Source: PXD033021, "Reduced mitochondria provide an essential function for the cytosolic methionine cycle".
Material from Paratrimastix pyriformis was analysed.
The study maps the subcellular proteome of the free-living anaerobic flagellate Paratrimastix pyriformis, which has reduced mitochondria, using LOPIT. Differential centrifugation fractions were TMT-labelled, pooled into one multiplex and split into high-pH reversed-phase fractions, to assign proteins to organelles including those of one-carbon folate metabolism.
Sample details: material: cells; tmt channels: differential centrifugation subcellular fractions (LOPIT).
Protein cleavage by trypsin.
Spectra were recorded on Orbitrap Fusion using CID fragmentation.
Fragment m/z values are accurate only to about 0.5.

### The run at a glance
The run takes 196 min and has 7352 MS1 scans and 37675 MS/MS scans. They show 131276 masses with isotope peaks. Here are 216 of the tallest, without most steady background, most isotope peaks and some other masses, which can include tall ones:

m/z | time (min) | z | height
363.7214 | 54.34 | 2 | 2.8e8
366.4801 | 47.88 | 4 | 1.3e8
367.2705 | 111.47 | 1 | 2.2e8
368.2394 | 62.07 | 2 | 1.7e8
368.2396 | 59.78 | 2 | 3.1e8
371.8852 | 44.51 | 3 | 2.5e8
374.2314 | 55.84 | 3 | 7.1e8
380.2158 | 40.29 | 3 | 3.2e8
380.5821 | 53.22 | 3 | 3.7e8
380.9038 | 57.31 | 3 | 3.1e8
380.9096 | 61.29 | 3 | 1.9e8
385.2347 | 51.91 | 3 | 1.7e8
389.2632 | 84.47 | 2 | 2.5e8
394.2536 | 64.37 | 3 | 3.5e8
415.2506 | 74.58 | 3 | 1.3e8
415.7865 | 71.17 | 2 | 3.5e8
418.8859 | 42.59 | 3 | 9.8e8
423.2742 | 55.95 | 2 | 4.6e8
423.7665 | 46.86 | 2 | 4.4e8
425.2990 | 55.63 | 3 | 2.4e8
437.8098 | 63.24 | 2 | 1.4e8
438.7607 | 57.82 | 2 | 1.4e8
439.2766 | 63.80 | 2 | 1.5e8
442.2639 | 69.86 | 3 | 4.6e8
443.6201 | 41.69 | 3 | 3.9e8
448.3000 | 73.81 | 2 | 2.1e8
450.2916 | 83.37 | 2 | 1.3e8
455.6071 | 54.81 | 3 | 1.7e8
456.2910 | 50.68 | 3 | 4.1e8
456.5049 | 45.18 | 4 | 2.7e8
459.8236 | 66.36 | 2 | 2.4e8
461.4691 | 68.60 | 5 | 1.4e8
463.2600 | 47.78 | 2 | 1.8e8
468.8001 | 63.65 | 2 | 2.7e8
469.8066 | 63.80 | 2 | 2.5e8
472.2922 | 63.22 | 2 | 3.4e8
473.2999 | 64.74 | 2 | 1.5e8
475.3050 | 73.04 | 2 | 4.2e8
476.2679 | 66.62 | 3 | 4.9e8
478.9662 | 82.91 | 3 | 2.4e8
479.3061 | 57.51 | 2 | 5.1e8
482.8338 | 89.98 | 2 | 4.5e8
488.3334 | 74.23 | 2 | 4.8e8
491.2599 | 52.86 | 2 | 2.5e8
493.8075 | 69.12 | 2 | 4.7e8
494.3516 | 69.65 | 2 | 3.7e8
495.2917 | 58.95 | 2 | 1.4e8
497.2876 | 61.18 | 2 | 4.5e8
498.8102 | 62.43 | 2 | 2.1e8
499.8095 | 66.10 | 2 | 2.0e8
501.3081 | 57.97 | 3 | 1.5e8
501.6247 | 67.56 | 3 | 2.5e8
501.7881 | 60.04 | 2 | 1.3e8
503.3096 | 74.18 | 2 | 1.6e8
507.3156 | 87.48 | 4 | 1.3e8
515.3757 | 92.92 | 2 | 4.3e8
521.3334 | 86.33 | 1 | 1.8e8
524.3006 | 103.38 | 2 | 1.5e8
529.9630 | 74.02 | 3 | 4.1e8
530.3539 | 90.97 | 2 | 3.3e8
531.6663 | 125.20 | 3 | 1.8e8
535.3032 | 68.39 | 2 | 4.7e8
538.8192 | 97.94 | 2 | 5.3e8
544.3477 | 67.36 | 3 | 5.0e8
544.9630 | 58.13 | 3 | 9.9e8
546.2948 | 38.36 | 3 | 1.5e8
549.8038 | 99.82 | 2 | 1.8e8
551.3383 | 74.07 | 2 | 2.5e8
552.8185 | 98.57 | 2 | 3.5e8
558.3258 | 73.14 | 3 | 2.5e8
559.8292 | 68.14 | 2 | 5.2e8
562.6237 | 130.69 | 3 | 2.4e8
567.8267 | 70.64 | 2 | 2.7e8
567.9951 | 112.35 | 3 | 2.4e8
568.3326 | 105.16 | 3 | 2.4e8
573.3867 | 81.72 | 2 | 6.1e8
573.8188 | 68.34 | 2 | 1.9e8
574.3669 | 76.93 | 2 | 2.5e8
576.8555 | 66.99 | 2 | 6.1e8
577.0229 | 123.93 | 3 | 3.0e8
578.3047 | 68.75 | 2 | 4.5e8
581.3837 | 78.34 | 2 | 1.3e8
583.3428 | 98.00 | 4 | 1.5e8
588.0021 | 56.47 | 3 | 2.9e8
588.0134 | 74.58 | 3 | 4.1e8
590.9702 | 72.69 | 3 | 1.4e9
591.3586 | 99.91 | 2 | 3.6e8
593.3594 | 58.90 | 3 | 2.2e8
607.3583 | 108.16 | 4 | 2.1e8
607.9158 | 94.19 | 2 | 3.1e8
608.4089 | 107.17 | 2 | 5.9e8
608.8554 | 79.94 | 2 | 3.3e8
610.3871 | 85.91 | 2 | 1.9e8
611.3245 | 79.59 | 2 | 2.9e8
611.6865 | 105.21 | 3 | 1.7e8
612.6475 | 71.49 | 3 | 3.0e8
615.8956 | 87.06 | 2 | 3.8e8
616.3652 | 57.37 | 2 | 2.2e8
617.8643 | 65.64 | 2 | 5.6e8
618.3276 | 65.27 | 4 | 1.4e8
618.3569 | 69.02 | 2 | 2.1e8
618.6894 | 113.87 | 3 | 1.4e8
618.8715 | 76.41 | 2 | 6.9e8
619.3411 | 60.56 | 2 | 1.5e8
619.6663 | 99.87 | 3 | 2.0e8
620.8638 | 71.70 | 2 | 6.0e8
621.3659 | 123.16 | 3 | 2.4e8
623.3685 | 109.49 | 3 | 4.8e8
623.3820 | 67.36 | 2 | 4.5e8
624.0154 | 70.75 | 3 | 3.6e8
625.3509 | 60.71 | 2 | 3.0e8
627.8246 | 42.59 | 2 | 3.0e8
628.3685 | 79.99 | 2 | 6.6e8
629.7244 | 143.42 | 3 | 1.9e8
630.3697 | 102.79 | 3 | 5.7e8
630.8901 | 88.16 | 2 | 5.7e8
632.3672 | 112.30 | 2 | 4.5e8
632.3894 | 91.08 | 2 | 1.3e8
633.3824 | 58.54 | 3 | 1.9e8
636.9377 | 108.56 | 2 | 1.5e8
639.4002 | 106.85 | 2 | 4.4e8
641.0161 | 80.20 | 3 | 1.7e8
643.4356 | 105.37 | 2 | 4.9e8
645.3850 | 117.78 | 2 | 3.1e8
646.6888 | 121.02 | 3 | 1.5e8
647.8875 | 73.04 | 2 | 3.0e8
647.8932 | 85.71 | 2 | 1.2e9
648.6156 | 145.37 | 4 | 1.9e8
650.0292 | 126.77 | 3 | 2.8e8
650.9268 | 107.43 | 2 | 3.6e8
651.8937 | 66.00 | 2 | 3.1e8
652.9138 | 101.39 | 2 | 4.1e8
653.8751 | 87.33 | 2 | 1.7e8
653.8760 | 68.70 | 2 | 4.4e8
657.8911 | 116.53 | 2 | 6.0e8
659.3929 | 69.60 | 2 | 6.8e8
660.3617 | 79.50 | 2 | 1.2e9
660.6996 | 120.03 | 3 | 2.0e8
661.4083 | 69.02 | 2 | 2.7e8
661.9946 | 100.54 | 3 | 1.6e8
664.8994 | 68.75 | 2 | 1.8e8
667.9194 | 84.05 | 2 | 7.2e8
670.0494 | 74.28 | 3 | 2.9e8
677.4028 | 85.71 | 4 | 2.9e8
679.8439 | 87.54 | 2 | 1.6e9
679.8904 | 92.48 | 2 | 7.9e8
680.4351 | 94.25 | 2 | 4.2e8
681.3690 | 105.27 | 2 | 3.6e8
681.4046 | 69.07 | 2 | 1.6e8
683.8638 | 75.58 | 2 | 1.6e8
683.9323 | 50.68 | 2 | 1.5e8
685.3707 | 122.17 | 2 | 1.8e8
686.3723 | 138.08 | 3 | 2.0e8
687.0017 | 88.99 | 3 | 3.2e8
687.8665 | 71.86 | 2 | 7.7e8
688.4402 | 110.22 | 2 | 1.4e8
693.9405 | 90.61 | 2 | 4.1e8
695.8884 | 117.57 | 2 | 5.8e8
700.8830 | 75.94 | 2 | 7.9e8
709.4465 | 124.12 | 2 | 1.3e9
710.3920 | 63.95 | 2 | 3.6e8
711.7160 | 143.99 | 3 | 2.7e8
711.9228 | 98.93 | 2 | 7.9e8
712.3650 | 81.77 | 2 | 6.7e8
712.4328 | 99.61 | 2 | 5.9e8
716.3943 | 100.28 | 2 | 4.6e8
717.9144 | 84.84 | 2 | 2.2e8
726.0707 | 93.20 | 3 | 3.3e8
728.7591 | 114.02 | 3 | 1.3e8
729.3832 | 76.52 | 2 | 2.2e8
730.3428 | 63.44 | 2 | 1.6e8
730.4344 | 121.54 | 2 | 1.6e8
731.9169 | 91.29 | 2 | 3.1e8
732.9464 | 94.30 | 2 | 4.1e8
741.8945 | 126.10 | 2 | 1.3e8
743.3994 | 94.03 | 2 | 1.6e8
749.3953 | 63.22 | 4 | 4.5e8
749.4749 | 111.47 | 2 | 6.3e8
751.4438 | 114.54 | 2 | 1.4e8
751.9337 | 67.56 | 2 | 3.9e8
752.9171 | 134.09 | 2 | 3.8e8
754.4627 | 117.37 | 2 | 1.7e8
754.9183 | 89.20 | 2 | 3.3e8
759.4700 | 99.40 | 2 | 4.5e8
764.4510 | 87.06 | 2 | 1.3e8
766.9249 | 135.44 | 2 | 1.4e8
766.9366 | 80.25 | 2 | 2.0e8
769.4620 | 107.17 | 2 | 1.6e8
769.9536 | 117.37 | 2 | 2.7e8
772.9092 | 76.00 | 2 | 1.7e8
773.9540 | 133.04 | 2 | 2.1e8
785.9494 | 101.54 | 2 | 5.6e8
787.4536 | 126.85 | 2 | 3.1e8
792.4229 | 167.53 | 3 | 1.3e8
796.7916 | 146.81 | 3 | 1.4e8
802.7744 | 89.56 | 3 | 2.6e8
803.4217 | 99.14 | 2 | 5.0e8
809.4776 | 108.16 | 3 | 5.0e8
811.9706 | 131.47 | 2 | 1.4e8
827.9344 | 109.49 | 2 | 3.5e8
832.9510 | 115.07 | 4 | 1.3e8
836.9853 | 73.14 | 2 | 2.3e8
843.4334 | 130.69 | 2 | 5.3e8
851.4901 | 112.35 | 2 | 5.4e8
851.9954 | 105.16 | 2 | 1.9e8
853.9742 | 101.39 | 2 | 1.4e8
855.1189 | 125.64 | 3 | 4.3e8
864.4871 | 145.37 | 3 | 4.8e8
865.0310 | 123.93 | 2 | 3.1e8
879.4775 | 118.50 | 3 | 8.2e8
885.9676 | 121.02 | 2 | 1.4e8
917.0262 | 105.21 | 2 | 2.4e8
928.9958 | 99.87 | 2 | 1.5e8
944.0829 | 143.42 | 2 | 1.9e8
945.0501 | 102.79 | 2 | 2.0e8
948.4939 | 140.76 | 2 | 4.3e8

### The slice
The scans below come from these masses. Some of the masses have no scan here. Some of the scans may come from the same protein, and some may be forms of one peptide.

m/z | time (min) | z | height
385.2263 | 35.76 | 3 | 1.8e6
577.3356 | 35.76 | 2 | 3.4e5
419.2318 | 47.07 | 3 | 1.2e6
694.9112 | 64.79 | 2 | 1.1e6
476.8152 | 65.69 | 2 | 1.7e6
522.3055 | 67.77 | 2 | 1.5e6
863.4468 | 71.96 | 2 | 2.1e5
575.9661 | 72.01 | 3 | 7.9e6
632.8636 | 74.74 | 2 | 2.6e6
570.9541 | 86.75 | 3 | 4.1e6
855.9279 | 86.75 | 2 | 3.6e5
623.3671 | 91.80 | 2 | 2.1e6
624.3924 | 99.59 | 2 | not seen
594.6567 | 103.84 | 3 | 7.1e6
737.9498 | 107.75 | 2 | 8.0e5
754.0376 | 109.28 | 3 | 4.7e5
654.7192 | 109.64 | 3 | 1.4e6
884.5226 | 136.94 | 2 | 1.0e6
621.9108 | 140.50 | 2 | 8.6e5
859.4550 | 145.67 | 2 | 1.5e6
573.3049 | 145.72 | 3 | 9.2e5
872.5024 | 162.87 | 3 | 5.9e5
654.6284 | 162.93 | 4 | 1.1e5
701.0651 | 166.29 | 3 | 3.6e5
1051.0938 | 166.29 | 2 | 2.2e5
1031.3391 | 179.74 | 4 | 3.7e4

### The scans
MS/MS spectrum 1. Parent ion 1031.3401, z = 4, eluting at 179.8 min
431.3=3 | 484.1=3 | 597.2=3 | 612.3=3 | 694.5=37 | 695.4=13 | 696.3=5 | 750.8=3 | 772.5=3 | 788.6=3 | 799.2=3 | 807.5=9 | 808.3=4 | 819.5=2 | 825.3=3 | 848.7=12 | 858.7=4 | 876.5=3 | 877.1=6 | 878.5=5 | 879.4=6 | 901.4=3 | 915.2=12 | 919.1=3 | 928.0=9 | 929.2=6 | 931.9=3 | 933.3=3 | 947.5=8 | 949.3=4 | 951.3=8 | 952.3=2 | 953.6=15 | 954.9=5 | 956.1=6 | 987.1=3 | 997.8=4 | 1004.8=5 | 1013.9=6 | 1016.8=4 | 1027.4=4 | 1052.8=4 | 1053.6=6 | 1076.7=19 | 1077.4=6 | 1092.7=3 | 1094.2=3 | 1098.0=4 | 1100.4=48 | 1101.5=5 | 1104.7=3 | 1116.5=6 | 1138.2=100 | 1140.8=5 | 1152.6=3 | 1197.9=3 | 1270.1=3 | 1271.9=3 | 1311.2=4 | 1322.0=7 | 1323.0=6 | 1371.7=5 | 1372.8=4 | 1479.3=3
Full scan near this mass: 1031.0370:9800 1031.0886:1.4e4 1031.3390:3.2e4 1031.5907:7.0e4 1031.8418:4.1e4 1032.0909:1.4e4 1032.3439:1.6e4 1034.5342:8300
Best hit: none found

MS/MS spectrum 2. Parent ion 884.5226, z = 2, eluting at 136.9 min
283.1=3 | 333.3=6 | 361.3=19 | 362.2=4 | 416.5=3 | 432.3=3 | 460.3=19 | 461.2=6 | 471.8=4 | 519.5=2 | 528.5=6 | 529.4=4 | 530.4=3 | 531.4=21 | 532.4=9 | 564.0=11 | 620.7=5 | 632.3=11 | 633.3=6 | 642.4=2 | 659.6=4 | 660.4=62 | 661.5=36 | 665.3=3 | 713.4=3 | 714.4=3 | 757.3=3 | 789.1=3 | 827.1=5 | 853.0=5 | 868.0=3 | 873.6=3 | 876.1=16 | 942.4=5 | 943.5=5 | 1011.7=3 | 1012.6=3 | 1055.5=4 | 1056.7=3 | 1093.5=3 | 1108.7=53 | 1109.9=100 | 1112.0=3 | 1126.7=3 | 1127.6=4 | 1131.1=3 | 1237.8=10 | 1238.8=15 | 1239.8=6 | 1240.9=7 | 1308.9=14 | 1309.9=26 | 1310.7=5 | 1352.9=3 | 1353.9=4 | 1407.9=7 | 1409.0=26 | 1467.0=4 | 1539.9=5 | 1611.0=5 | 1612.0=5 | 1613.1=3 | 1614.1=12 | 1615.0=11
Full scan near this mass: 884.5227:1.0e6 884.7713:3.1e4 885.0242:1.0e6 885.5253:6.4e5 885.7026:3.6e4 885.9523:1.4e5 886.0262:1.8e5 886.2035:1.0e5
Best hit: (tmt)-MVAEPGQIAIILAGR
Estimated confidence: 99%
Other candidates: none
Peaks accounted for:
a(1): 333.3
b(1): 361.3
b(1) M+1: 362.2
y(4): 416.5
a(2): 432.3
b(2): 460.3
b(2) M+1: 461.2
y(5): 529.4
b(3): 531.4
b(3) M+1: 532.4
a(4): 632.3
b(4): 660.4
b(5): 757.3
y(10): 1011.7
b(8): 1055.5
y(11): 1108.7
b(9): 1126.7
y(12): 1237.8
b(10): 1239.8
y(13): 1308.9
b(11): 1352.9
y(14): 1407.9

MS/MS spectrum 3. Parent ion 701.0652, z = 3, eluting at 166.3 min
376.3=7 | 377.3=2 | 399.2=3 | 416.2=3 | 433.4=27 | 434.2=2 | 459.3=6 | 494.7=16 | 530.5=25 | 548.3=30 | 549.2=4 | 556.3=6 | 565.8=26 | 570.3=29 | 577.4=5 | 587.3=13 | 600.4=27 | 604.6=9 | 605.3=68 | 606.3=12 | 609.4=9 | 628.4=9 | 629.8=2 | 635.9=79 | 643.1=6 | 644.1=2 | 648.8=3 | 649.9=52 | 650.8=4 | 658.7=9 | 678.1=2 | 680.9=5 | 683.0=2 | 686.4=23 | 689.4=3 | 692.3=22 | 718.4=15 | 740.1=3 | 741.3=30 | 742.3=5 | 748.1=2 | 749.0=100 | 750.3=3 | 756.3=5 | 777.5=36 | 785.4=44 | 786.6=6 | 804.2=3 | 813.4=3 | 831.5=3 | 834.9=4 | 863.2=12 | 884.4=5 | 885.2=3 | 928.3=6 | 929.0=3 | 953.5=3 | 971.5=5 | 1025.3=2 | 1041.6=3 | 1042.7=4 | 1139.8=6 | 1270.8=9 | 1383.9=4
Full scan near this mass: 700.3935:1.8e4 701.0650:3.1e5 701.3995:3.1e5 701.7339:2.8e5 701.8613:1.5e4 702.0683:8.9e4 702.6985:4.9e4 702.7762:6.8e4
Best hit: (tmt)-DIGILPDWMLIGDGK(tmt)
Estimated confidence: 99%
Other candidates: none
Peaks accounted for:
y(1): 376.3
y(1) M+1: 377.3
y(2): 433.4
y(2) M+1: 434.2
y(3): 548.3
y(3) M+1: 549.2
y(8)-H2O²⁺: 565.8
b(8)²⁺: 570.3
y(4)-H2O: 587.3
a(4): 600.4
y(4): 605.3
y(4) M+1: 606.3
b(4): 628.4
b(9)²⁺: 635.9
y(10)²⁺: 680.9
b(10)²⁺: 692.3
y(5): 718.4
b(5): 741.3
b(5) M+1: 742.3
b(11)²⁺: 749.0
b(12)²⁺: 777.5
y(6): 831.5
b(13)²⁺: 834.9
b(14)²⁺: 863.2
b(7): 953.5

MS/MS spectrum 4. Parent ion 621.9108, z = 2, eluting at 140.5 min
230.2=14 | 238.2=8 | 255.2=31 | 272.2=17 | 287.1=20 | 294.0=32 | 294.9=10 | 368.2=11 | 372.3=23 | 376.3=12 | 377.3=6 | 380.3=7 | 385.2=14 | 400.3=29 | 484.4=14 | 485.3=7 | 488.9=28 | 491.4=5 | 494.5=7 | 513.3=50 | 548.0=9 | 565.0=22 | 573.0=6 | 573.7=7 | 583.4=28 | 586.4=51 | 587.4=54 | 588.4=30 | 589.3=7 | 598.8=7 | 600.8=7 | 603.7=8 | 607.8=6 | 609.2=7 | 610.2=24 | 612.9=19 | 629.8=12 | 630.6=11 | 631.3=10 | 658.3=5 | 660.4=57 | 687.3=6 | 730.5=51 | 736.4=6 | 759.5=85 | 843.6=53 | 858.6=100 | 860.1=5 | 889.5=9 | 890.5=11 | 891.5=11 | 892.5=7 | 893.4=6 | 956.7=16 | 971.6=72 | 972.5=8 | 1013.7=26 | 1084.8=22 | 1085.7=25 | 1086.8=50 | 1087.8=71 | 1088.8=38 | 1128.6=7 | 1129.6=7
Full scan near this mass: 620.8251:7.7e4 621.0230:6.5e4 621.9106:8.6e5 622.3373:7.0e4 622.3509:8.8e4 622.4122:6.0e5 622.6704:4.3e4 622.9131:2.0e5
Best hit: (tmt)-GLLFVVLPR
Estimated confidence: 99%
Other candidates: none
Peaks accounted for:
y(2): 272.2
b(1): 287.1
y(3)-NH3: 368.2
a(2): 372.3
y(3): 385.2
b(2): 400.3
y(4): 484.4
b(3): 513.3
y(5): 583.4
precursor-H2O²⁺: 612.9
b(4): 660.4
y(6): 730.5
b(5): 759.5
y(7): 843.6
b(6): 858.6
y(8): 956.7
b(7): 971.6
b(7) M+1: 972.5

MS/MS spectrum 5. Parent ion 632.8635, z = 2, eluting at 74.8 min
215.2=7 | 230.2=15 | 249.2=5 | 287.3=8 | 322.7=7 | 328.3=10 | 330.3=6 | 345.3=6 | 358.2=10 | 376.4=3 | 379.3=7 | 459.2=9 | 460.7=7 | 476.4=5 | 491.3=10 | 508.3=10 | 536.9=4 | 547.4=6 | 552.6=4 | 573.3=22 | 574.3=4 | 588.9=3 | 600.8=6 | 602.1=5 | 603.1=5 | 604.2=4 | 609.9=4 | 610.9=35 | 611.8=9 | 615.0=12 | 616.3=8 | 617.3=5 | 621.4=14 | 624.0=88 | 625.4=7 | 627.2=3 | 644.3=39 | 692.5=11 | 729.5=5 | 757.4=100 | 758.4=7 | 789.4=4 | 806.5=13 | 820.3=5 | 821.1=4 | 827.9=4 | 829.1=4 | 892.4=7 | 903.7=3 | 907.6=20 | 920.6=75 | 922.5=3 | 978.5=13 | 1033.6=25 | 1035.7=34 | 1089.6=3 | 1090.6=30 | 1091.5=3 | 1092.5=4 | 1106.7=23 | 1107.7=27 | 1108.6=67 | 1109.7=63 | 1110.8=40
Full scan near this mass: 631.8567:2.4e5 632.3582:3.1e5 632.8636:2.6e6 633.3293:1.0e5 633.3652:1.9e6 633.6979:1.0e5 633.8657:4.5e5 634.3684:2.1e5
Best hit: (tmt)-GATNALYLGR
Estimated confidence: 99%
Other candidates: none
Peaks accounted for:
y(2)-NH3: 215.2
b(1): 287.3
a(2): 330.3
y(3): 345.3
b(2): 358.2
b(3): 459.2
y(4)-NH3: 491.3
y(4): 508.3
b(4): 573.3
b(4) M+1: 574.3
y(5): 621.4
precursor-H2O²⁺: 624.0
b(5): 644.3
y(6): 692.5
a(6): 729.5
b(6): 757.4
b(6) M+1: 758.4
y(7)-NH3: 789.4
y(7): 806.5
y(8): 907.6
b(7): 920.6
y(9): 978.5
b(8): 1033.6
b(9): 1090.6
b(9) M+1: 1091.5

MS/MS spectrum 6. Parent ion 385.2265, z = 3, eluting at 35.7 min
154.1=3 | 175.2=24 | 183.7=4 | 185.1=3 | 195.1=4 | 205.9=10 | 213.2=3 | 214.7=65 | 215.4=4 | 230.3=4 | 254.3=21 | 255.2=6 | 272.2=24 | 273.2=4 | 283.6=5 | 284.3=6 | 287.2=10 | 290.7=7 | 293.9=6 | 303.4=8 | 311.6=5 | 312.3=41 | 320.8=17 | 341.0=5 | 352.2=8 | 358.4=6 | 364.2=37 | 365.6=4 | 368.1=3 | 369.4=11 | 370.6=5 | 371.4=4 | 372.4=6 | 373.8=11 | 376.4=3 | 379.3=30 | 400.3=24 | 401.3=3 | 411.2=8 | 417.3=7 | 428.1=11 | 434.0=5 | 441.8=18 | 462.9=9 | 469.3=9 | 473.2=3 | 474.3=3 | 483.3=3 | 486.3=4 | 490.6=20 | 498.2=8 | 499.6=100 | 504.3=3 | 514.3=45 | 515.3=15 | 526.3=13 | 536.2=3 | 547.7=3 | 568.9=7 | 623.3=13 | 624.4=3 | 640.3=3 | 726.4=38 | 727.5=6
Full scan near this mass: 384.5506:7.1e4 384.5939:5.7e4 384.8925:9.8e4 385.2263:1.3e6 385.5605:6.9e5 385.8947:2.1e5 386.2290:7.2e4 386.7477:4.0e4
Best hit: (tmt)-GLNPDRPR
Estimated confidence: 99%
Other candidates: none
Peaks accounted for:
y(1): 175.2
y(3)²⁺: 214.7
y(2)-H2O: 254.3
y(2): 272.2
b(1): 287.2
y(5)²⁺: 320.8
b(5)²⁺: 364.2
a(2): 372.4
precursor-H2O³⁺: 379.3
b(2): 400.3
b(2) M+1: 401.3
b(6)²⁺: 441.8
a(3): 486.3
b(7)²⁺: 490.6
b(3): 514.3
b(3) M+1: 515.3
y(4)-NH3: 526.3
b(5): 726.4
b(5) M+1: 727.5

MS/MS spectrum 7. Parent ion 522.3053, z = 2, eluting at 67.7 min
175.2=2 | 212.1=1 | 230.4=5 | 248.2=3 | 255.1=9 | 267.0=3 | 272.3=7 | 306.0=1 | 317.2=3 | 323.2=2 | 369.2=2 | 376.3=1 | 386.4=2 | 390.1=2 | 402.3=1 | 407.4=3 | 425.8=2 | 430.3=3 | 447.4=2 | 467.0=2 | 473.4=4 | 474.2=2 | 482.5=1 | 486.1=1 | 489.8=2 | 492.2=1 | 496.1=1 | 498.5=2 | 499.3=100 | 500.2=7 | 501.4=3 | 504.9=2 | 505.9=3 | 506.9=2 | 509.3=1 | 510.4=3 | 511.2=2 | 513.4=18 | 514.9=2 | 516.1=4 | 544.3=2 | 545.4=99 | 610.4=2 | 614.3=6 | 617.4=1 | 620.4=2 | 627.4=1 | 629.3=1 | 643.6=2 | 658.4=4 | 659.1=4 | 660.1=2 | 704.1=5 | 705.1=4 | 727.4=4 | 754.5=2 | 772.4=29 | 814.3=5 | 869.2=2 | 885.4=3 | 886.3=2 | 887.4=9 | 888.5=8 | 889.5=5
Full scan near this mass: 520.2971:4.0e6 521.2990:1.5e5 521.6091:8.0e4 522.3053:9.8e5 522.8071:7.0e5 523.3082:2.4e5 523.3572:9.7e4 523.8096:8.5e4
Best hit: (tmt)-SIDLNPR
Estimated confidence: 99%
Other candidates: none
Peaks accounted for:
y(2)-NH3: 255.1
y(2): 272.3
b(1): 317.2
y(3)-NH3: 369.2
b(2): 430.3
y(4): 499.3
y(4) M+1: 500.2
precursor-H2O²⁺: 513.4
b(3): 545.4
y(5): 614.3
b(4): 658.4
y(6): 727.4
b(5): 772.4

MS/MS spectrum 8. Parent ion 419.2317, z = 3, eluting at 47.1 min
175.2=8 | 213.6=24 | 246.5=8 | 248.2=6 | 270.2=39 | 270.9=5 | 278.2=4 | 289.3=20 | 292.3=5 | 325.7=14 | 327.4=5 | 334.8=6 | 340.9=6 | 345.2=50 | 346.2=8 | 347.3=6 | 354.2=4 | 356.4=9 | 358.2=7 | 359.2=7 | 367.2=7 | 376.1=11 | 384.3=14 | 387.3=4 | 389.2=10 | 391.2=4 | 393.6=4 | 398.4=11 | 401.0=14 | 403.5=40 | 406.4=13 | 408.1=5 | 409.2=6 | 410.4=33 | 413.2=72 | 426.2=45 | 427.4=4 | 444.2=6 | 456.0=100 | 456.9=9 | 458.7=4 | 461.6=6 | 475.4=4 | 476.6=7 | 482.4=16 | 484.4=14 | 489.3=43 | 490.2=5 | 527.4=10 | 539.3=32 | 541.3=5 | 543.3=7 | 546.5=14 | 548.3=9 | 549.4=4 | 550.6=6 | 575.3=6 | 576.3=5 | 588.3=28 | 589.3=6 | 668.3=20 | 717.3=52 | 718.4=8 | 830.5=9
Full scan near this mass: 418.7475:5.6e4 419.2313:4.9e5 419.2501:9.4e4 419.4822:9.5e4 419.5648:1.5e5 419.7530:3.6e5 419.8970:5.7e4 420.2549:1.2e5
Best hit: (tmt)-AGMVEIHNR
Estimated confidence: 99%
Other candidates: none
Peaks accounted for:
y(1): 175.2
y(3)²⁺: 213.6
y(4)²⁺: 270.2
y(5)-H2O²⁺: 325.7
y(5)²⁺: 334.8
b(2): 358.2
y(6)²⁺: 384.3
y(3)-NH3: 409.2
precursor-H2O³⁺: 413.2
y(3): 426.2
y(3) M+1: 427.4
b(7)²⁺: 484.4
b(3): 489.3
b(3) M+1: 490.2
y(4): 539.3
b(8)²⁺: 541.3
b(4): 588.3
b(4) M+1: 589.3
y(5): 668.3
b(5): 717.3
b(5) M+1: 718.4
b(6): 830.5

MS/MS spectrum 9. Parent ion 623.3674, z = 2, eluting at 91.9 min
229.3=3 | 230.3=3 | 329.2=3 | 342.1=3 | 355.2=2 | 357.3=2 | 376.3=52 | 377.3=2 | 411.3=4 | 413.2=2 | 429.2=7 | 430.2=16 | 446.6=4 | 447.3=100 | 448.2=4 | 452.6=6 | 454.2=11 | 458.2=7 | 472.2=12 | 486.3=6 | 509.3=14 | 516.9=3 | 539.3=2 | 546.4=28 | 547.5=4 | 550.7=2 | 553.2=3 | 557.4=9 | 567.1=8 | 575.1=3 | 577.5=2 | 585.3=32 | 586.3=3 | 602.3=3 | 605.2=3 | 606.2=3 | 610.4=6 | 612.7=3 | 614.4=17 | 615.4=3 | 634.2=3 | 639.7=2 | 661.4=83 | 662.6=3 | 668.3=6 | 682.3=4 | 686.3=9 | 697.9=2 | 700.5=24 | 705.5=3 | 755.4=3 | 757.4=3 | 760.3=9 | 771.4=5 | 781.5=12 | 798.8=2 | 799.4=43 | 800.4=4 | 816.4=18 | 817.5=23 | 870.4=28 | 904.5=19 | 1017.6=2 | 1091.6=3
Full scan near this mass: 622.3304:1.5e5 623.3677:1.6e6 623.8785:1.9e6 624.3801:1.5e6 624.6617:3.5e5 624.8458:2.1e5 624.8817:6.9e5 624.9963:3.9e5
Best hit: IDISGVDVAK(tmt)
Estimated confidence: 99%
Other candidates: none
Peaks accounted for:
y(1): 376.3
y(1) M+1: 377.3
b(4)-H2O: 411.3
b(4): 429.2
y(2)-NH3: 430.2
y(2): 447.3
y(2) M+1: 448.2
a(5): 458.2
b(5): 486.3
y(8)²⁺: 509.3
y(3): 546.4
y(3) M+1: 547.5
b(6): 585.3
b(6) M+1: 586.3
precursor-H2O²⁺: 614.4
y(4): 661.4
b(7)-H2O: 682.3
b(7): 700.5
y(5): 760.3
a(8): 771.4
b(8)-H2O: 781.5
b(8): 799.4
y(6): 817.5
b(9): 870.4
y(7): 904.5
y(8): 1017.6

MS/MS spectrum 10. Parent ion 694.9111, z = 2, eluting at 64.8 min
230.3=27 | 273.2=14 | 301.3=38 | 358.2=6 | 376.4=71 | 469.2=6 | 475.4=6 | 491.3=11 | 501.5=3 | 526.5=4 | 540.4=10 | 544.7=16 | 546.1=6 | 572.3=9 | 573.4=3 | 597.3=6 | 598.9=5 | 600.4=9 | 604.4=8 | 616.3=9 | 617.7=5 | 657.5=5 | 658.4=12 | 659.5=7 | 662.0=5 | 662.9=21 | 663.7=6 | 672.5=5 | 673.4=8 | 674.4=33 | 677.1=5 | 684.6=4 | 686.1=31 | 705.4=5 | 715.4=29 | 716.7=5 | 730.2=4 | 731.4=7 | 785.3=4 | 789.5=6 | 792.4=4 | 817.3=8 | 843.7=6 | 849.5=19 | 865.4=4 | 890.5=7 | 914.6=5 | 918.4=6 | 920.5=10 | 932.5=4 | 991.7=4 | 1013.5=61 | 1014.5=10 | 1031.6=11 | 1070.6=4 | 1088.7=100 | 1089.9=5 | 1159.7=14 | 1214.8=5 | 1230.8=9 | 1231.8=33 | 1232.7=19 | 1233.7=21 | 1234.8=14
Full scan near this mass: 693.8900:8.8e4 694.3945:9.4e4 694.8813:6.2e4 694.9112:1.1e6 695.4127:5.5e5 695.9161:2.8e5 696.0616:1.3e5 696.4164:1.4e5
Best hit: (tmt)-QLEDQAVK(tmt)
Estimated confidence: 99%
Other candidates: none
Peaks accounted for:
y(1): 376.4
y(2): 475.4
a(3): 572.3
b(3): 600.4
y(4)-NH3: 657.5
y(4): 674.4
precursor-H2O²⁺: 686.1
b(4): 715.4
y(5): 789.5
b(6): 914.6
b(7): 1013.5
y(7): 1031.6

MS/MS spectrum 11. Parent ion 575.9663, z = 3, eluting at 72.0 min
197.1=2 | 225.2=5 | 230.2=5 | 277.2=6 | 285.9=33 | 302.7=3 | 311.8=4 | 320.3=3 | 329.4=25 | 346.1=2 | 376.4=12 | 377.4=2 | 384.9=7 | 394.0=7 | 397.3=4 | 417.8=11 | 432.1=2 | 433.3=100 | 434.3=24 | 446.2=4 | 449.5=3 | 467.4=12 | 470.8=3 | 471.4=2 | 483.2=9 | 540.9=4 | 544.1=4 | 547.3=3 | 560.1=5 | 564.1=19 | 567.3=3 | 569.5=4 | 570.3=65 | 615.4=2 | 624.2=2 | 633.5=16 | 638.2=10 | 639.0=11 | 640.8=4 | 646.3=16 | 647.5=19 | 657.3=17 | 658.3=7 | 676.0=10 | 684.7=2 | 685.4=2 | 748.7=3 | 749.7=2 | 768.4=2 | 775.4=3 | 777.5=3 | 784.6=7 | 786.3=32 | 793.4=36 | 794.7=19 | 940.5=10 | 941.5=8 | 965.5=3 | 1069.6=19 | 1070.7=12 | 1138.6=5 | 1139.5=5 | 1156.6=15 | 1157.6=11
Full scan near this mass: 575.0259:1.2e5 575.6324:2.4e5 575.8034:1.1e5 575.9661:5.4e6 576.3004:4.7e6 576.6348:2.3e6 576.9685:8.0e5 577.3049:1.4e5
Best hit: (tmt)-SEEAFFESHGK(tmt)
Estimated confidence: 99%
Other candidates: none
Peaks accounted for:
y(3)²⁺: 285.9
y(4)²⁺: 329.4
y(1): 376.4
y(1) M+1: 377.4
y(5)²⁺: 394.0
b(5)²⁺: 397.3
y(2): 433.3
y(2) M+1: 434.3
b(2): 446.2
y(6)²⁺: 467.4
y(7)²⁺: 540.9
a(3): 547.3
b(9)-H2O²⁺: 638.2
y(9)²⁺: 640.8
b(4): 646.3
b(9)²⁺: 647.5
y(4): 657.3
y(4) M+1: 658.3
b(10)²⁺: 676.0
y(5)-H2O: 768.4
b(5)-H2O: 775.4
y(5): 786.3
b(5): 793.4
b(6): 940.5
b(6) M+1: 941.5
b(7): 1069.6
b(7) M+1: 1070.7
b(8)-H2O: 1138.6
b(8)-H2O M+1: 1139.5
b(8): 1156.6
b(8) M+1: 1157.6

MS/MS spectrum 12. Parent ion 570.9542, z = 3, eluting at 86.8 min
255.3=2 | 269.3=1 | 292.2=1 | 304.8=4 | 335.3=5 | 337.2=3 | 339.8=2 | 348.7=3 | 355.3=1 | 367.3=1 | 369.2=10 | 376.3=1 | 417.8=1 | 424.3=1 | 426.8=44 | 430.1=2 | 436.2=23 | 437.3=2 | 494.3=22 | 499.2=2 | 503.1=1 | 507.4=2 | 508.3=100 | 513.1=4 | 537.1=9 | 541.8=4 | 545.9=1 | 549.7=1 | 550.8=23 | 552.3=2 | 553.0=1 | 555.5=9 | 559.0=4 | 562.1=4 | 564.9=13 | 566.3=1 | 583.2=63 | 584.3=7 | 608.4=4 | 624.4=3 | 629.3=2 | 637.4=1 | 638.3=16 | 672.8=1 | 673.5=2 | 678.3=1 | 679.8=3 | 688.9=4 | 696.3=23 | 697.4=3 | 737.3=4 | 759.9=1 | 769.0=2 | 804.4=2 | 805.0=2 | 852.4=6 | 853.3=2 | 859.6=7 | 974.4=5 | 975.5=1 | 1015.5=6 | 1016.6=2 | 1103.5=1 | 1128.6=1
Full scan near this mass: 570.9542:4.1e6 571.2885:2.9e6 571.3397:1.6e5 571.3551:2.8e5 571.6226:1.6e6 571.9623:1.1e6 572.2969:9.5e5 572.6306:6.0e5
Best hit: (tmt)-HGLAEDYLFTC(cam)R
Estimated confidence: 99%
Other candidates: none
Peaks accounted for:
b(4)²⁺: 304.8
y(2): 335.3
y(5)²⁺: 348.7
b(5)²⁺: 369.2
b(6)²⁺: 426.8
y(3): 436.2
y(3) M+1: 437.3
b(7)²⁺: 508.3
b(3): 537.1
y(4): 583.2
y(4) M+1: 584.3
b(4): 608.4
b(9)²⁺: 638.3
b(10)-H2O²⁺: 679.8
b(10)²⁺: 688.9
y(5): 696.3
y(5) M+1: 697.4
b(5): 737.3
b(11)²⁺: 769.0
b(6): 852.4
b(6) M+1: 853.3
y(7): 974.4
y(7) M+1: 975.5
b(7): 1015.5
b(7) M+1: 1016.6

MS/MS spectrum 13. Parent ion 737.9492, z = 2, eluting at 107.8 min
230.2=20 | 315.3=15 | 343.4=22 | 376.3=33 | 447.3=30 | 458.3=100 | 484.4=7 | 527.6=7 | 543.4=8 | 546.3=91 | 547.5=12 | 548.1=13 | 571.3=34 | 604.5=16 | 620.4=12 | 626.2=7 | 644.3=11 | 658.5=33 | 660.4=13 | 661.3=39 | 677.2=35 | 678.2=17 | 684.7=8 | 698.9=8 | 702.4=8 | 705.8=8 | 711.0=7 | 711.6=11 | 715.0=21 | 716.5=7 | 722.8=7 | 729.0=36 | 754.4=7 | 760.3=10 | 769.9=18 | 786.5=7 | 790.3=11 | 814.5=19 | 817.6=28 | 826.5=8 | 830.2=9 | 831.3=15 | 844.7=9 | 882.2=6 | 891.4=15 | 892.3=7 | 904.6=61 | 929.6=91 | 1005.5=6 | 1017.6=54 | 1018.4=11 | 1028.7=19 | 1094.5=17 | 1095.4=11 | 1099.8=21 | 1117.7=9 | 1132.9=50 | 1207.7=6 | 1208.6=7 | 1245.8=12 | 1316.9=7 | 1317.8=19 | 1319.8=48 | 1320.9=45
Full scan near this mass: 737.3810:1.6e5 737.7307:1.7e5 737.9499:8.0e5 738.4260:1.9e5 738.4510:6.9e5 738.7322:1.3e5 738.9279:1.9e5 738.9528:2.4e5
Compared with scan 9, the neutral mass is about 229.16 Da heavier. The peaks in common include scan 9's y(1), y(2), y(3), y(4), y(5), y(6), y(7) and y(8). Moved by the same mass: that scan's b(4) to 658.5, b(6) to 814.5, b(7) to 929.6, b(8) to 1028.7, b(9) to 1099.8.
Best hit: (tmt)-IDISGVDVAK(tmt)
Estimated confidence: 99%
Other candidates: none
Peaks accounted for:
a(1): 315.3
b(1): 343.4
y(1): 376.3
y(2): 447.3
b(2): 458.3
a(3): 543.4
y(3): 546.3
y(3) M+1: 547.5
b(3): 571.3
y(4)-NH3: 644.3
b(4): 658.5
y(4): 661.3
precursor-H2O²⁺: 729.0
y(5): 760.3
a(6): 786.5
b(6): 814.5
y(6): 817.6
y(7): 904.6
b(7): 929.6
y(8): 1017.6
b(8): 1028.7
b(9): 1099.8
y(9): 1132.9

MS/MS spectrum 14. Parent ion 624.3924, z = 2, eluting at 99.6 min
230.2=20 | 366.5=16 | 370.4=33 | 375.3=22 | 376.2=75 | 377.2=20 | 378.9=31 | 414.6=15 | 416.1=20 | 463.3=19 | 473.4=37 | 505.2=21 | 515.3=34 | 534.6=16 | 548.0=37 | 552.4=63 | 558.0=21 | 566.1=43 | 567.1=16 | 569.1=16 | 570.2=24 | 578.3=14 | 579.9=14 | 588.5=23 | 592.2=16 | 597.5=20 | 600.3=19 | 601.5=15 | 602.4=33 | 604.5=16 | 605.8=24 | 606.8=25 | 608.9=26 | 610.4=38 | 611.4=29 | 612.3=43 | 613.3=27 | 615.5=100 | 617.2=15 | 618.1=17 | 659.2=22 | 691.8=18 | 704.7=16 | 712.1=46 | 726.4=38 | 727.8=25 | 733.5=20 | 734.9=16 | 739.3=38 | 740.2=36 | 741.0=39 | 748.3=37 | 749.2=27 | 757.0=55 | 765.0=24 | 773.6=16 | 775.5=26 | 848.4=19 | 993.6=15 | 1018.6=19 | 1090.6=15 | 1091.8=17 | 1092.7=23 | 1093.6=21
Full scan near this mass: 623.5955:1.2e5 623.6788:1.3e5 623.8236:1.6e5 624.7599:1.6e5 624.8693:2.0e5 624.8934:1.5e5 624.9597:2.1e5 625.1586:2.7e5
Best hit: not identified

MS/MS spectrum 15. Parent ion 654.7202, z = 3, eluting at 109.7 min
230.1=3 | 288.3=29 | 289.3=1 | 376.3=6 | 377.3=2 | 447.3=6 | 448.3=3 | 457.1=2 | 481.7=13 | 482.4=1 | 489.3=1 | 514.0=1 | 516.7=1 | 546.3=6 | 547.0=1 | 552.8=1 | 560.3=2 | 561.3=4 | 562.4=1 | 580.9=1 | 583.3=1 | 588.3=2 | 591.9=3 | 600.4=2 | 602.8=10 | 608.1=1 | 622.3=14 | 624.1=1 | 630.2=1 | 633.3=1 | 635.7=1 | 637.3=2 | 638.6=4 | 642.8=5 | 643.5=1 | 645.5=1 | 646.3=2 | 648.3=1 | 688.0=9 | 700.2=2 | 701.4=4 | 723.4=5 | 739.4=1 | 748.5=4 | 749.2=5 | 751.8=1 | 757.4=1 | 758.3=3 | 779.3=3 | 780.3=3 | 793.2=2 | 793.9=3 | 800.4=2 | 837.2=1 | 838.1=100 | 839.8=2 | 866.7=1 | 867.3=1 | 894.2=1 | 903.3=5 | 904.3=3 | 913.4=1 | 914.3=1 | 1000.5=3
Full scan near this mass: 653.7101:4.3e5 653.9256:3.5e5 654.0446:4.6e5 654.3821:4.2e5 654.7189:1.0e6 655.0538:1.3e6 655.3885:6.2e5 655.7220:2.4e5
Best hit: (tmt)-FIK(tmt)DELVAAGGDIR
Estimated confidence: 99%
Other candidates: none
Peaks accounted for:
y(2): 288.3
b(4)²⁺: 481.7
b(5)²⁺: 546.3
y(6): 588.3
b(6)²⁺: 602.8
b(8)²⁺: 688.0
b(9)²⁺: 723.4
y(8): 758.3
b(12)²⁺: 838.1
y(10): 1000.5

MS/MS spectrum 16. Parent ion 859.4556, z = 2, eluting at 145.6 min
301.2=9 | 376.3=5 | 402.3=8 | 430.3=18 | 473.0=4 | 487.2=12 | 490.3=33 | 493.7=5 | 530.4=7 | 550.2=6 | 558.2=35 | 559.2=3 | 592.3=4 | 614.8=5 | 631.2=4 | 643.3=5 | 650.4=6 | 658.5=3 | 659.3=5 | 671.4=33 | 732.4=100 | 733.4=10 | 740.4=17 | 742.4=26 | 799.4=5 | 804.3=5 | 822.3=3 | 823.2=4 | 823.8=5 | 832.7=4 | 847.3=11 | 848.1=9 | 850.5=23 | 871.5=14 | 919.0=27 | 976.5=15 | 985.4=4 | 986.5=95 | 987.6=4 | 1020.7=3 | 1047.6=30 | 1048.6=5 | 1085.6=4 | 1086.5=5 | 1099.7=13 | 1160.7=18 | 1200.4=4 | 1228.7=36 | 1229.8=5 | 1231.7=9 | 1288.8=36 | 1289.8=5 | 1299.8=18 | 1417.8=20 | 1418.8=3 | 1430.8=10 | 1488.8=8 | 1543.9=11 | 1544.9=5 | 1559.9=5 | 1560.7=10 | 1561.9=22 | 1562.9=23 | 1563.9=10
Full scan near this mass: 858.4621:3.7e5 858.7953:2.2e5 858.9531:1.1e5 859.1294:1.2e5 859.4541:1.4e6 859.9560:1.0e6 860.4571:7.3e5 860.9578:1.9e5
Best hit: (tmt)-AEGALAEDLEAMLR
Estimated confidence: 99%
Other candidates: none
Peaks accounted for:
b(1): 301.2
a(2) or y(3)-NH3: 402.3
b(2): 430.3
b(3): 487.2
y(4): 490.3
a(4): 530.4
b(4): 558.2
b(4) M+1: 559.2
a(5): 643.3
b(5): 671.4
y(6): 732.4
y(6) M+1: 733.4
b(6): 742.4
y(7): 847.3
precursor-H2O²⁺: 850.5
b(7): 871.5
y(8): 976.5
b(8): 986.5
b(8) M+1: 987.6
y(9): 1047.6
y(9) M+1: 1048.6
b(9): 1099.7
y(10): 1160.7
b(10): 1228.7
b(10) M+1: 1229.8
y(11): 1231.7
y(12): 1288.8
y(12) M+1: 1289.8
b(11): 1299.8
y(13): 1417.8
y(13) M+1: 1418.8
b(12): 1430.8
b(13): 1543.9
b(13) M+1: 1544.9

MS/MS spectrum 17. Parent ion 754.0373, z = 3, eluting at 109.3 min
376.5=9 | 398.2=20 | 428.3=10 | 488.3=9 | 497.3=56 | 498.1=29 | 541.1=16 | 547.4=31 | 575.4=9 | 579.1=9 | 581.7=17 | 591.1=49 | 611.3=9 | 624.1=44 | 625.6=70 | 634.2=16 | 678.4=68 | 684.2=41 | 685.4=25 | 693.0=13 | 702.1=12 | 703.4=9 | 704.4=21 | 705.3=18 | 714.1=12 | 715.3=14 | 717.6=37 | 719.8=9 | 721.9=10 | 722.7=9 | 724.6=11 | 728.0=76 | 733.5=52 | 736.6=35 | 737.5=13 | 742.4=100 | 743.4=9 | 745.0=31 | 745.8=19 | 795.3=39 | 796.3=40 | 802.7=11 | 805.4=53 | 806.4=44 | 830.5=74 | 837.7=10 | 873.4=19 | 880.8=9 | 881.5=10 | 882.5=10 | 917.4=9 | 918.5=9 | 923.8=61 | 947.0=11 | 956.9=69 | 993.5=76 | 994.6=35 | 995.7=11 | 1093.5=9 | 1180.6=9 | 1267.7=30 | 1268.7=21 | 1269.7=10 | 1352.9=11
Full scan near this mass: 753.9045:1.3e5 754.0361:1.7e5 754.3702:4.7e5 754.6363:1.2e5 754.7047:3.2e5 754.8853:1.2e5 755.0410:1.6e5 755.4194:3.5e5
Best hit: (tmt)-VVYLC(cam)NDSSPTPSLC(cam)YR
Estimated confidence: 99%
Other candidates: none
Peaks accounted for:
y(6)²⁺: 398.2
b(2): 428.3
y(8)²⁺: 497.3
y(9)²⁺: 541.1
y(10)-H2O²⁺: 575.4
b(8)-H2O²⁺: 581.7
b(8)²⁺ or b(3): 591.1
y(4): 611.3
b(9)²⁺: 634.2
b(4): 704.4
b(11)²⁺: 733.5
y(6): 795.3
y(15)²⁺: 917.4
y(8): 993.5
y(8) M+1: 994.6
b(7): 1093.5
b(8): 1180.6
b(9): 1267.7
b(9) M+1: 1268.7

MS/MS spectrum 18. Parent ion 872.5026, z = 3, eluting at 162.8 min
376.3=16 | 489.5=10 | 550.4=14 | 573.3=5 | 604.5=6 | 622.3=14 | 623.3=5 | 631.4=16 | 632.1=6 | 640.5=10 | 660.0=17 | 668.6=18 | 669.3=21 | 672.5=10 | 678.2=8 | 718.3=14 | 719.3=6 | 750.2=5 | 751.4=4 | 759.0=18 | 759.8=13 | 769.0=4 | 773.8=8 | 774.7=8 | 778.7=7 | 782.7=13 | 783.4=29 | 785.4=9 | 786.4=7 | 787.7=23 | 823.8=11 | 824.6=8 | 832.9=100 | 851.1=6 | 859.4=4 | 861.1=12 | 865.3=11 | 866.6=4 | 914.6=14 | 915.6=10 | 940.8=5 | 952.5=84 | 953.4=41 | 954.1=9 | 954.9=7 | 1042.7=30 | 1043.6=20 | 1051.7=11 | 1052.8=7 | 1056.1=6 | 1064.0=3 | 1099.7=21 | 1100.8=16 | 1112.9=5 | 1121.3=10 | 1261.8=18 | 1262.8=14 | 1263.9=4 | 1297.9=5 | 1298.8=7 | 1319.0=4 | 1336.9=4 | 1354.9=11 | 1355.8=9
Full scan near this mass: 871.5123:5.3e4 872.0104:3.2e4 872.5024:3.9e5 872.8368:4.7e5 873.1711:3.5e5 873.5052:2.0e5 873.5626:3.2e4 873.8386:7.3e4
Best hit: (tmt)-VIMVLEQGPTGPLVSFNDLK(tmt)
Estimated confidence: 99%
Other candidates: none
Peaks accounted for:
y(1): 376.3
y(2): 489.5
b(8)²⁺: 550.4
b(3): 573.3
y(3): 604.5
y(9)²⁺: 631.4
b(10)-H2O²⁺: 640.5
y(10)²⁺: 660.0
b(4): 672.5
y(4): 718.3
y(4) M+1: 719.3
y(12)²⁺: 759.0
b(13)²⁺: 783.4
b(5): 785.4
y(13)²⁺: 787.7
b(14)²⁺: 832.9
b(6): 914.6
b(6) M+1: 915.6
y(6): 952.5
y(6) M+1: 953.4
b(7): 1042.7
b(7) M+1: 1043.6
y(7): 1051.7
y(7) M+1: 1052.8
b(18)²⁺: 1064.0
b(8): 1099.7
b(8) M+1: 1100.8
y(9): 1261.8
y(9) M+1: 1262.8
b(11): 1354.9
b(11) M+1: 1355.8

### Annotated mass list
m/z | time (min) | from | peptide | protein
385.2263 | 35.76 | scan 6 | (tmt)-GLNPDRPR | glutamine--fructose-6-phosphate transaminase (isomerizing) (A0ABQ8UDD4)
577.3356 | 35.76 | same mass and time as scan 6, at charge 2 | (tmt)-GLNPDRPR | glutamine--fructose-6-phosphate transaminase (isomerizing) (A0ABQ8UDD4)
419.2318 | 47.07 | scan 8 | (tmt)-AGMVEIHNR | PPM-type phosphatase domain-containing protein (A0ABQ8UMV2)
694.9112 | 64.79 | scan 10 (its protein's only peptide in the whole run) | (tmt)-QLEDQAVK(tmt) | Kinetochore protein Spc24 (A0ABQ8UKN2) (rests on one peptide)
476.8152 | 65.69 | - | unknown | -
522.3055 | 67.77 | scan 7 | (tmt)-SIDLNPR | Nucleolus protein (A0ABQ8UM72)
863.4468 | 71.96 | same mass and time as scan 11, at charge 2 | (tmt)-SEEAFFESHGK(tmt) | 60S ribosomal protein L6-B (A0ABQ8UDH0)
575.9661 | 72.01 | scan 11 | (tmt)-SEEAFFESHGK(tmt) | 60S ribosomal protein L6-B (A0ABQ8UDH0)
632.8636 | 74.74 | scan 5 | (tmt)-GATNALYLGR | glutamine--fructose-6-phosphate transaminase (isomerizing) (A0ABQ8UDD4)
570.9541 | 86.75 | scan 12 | (tmt)-HGLAEDYLFTC(cam)R | SET domain-containing protein (A0ABQ8UF85)
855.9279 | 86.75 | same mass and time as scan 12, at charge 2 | (tmt)-HGLAEDYLFTC(cam)R | SET domain-containing protein (A0ABQ8UF85)
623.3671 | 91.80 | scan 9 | IDISGVDVAK(tmt) | 60S ribosomal protein L6-B (A0ABQ8UDH0)
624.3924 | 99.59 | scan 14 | unknown | -
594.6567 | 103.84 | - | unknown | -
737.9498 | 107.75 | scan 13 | (tmt)-IDISGVDVAK(tmt) | 60S ribosomal protein L6-B (A0ABQ8UDH0)
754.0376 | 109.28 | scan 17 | (tmt)-VVYLC(cam)NDSSPTPSLC(cam)YR | SET domain-containing protein (A0ABQ8UF85)
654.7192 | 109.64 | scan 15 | (tmt)-FIK(tmt)DELVAAGGDIR | PPM-type phosphatase domain-containing protein (A0ABQ8UMV2)
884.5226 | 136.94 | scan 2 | (tmt)-MVAEPGQIAIILAGR | 60S ribosomal protein L6-B (A0ABQ8UDH0)
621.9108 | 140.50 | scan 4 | (tmt)-GLLFVVLPR | Nucleolus protein (A0ABQ8UM72)
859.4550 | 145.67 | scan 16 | (tmt)-AEGALAEDLEAMLR | SET domain-containing protein (A0ABQ8UF85)
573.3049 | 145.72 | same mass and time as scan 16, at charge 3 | (tmt)-AEGALAEDLEAMLR | SET domain-containing protein (A0ABQ8UF85)
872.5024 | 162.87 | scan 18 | (tmt)-VIMVLEQGPTGPLVSFNDLK(tmt) | Protein kinase domain-containing protein (A0ABQ8UNV1)
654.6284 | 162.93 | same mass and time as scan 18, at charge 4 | (tmt)-VIMVLEQGPTGPLVSFNDLK(tmt) | Protein kinase domain-containing protein (A0ABQ8UNV1)
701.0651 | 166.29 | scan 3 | (tmt)-DIGILPDWMLIGDGK(tmt) | Protein kinase domain-containing protein (A0ABQ8UNV1)
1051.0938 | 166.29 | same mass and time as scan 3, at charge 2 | (tmt)-DIGILPDWMLIGDGK(tmt) | Protein kinase domain-containing protein (A0ABQ8UNV1)
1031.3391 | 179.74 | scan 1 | unknown | -

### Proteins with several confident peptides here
- Scans 2, 9, 11 and 13: 3 peptides of 60S ribosomal protein L6-B (PAPYR_9642, A0ABQ8UDH0). These scans cover residues 1-15, 60-69 and 85-95 of its 145 residues.
- Scans 3 and 18: 2 peptides of Protein kinase domain-containing protein (PAPYR_5053, A0ABQ8UNV1). These scans cover residues 163-177 and 401-420 of its 548 residues.
- Scans 4 and 7: 2 peptides of Nucleolus protein (PAPYR_3967, A0ABQ8UM72). These scans cover residues 171-177 and 235-243 of its 310 residues.
- Scans 5 and 6: 2 peptides of glutamine--fructose-6-phosphate transaminase (isomerizing) (PAPYR_7216, A0ABQ8UDD4). These scans cover residues 476-485 and 609-616 of its 625 residues.
- Scans 8 and 15: 2 peptides of PPM-type phosphatase domain-containing protein (PAPYR_5329, A0ABQ8UMV2). These scans cover residues 205-213 and 585-598 of its 625 residues.
- Scans 12, 16 and 17: 3 peptides of SET domain-containing protein (PAPYR_6478, A0ABQ8UF85). These scans cover residues 150-166, 196-207 and 419-432 of its 681 residues.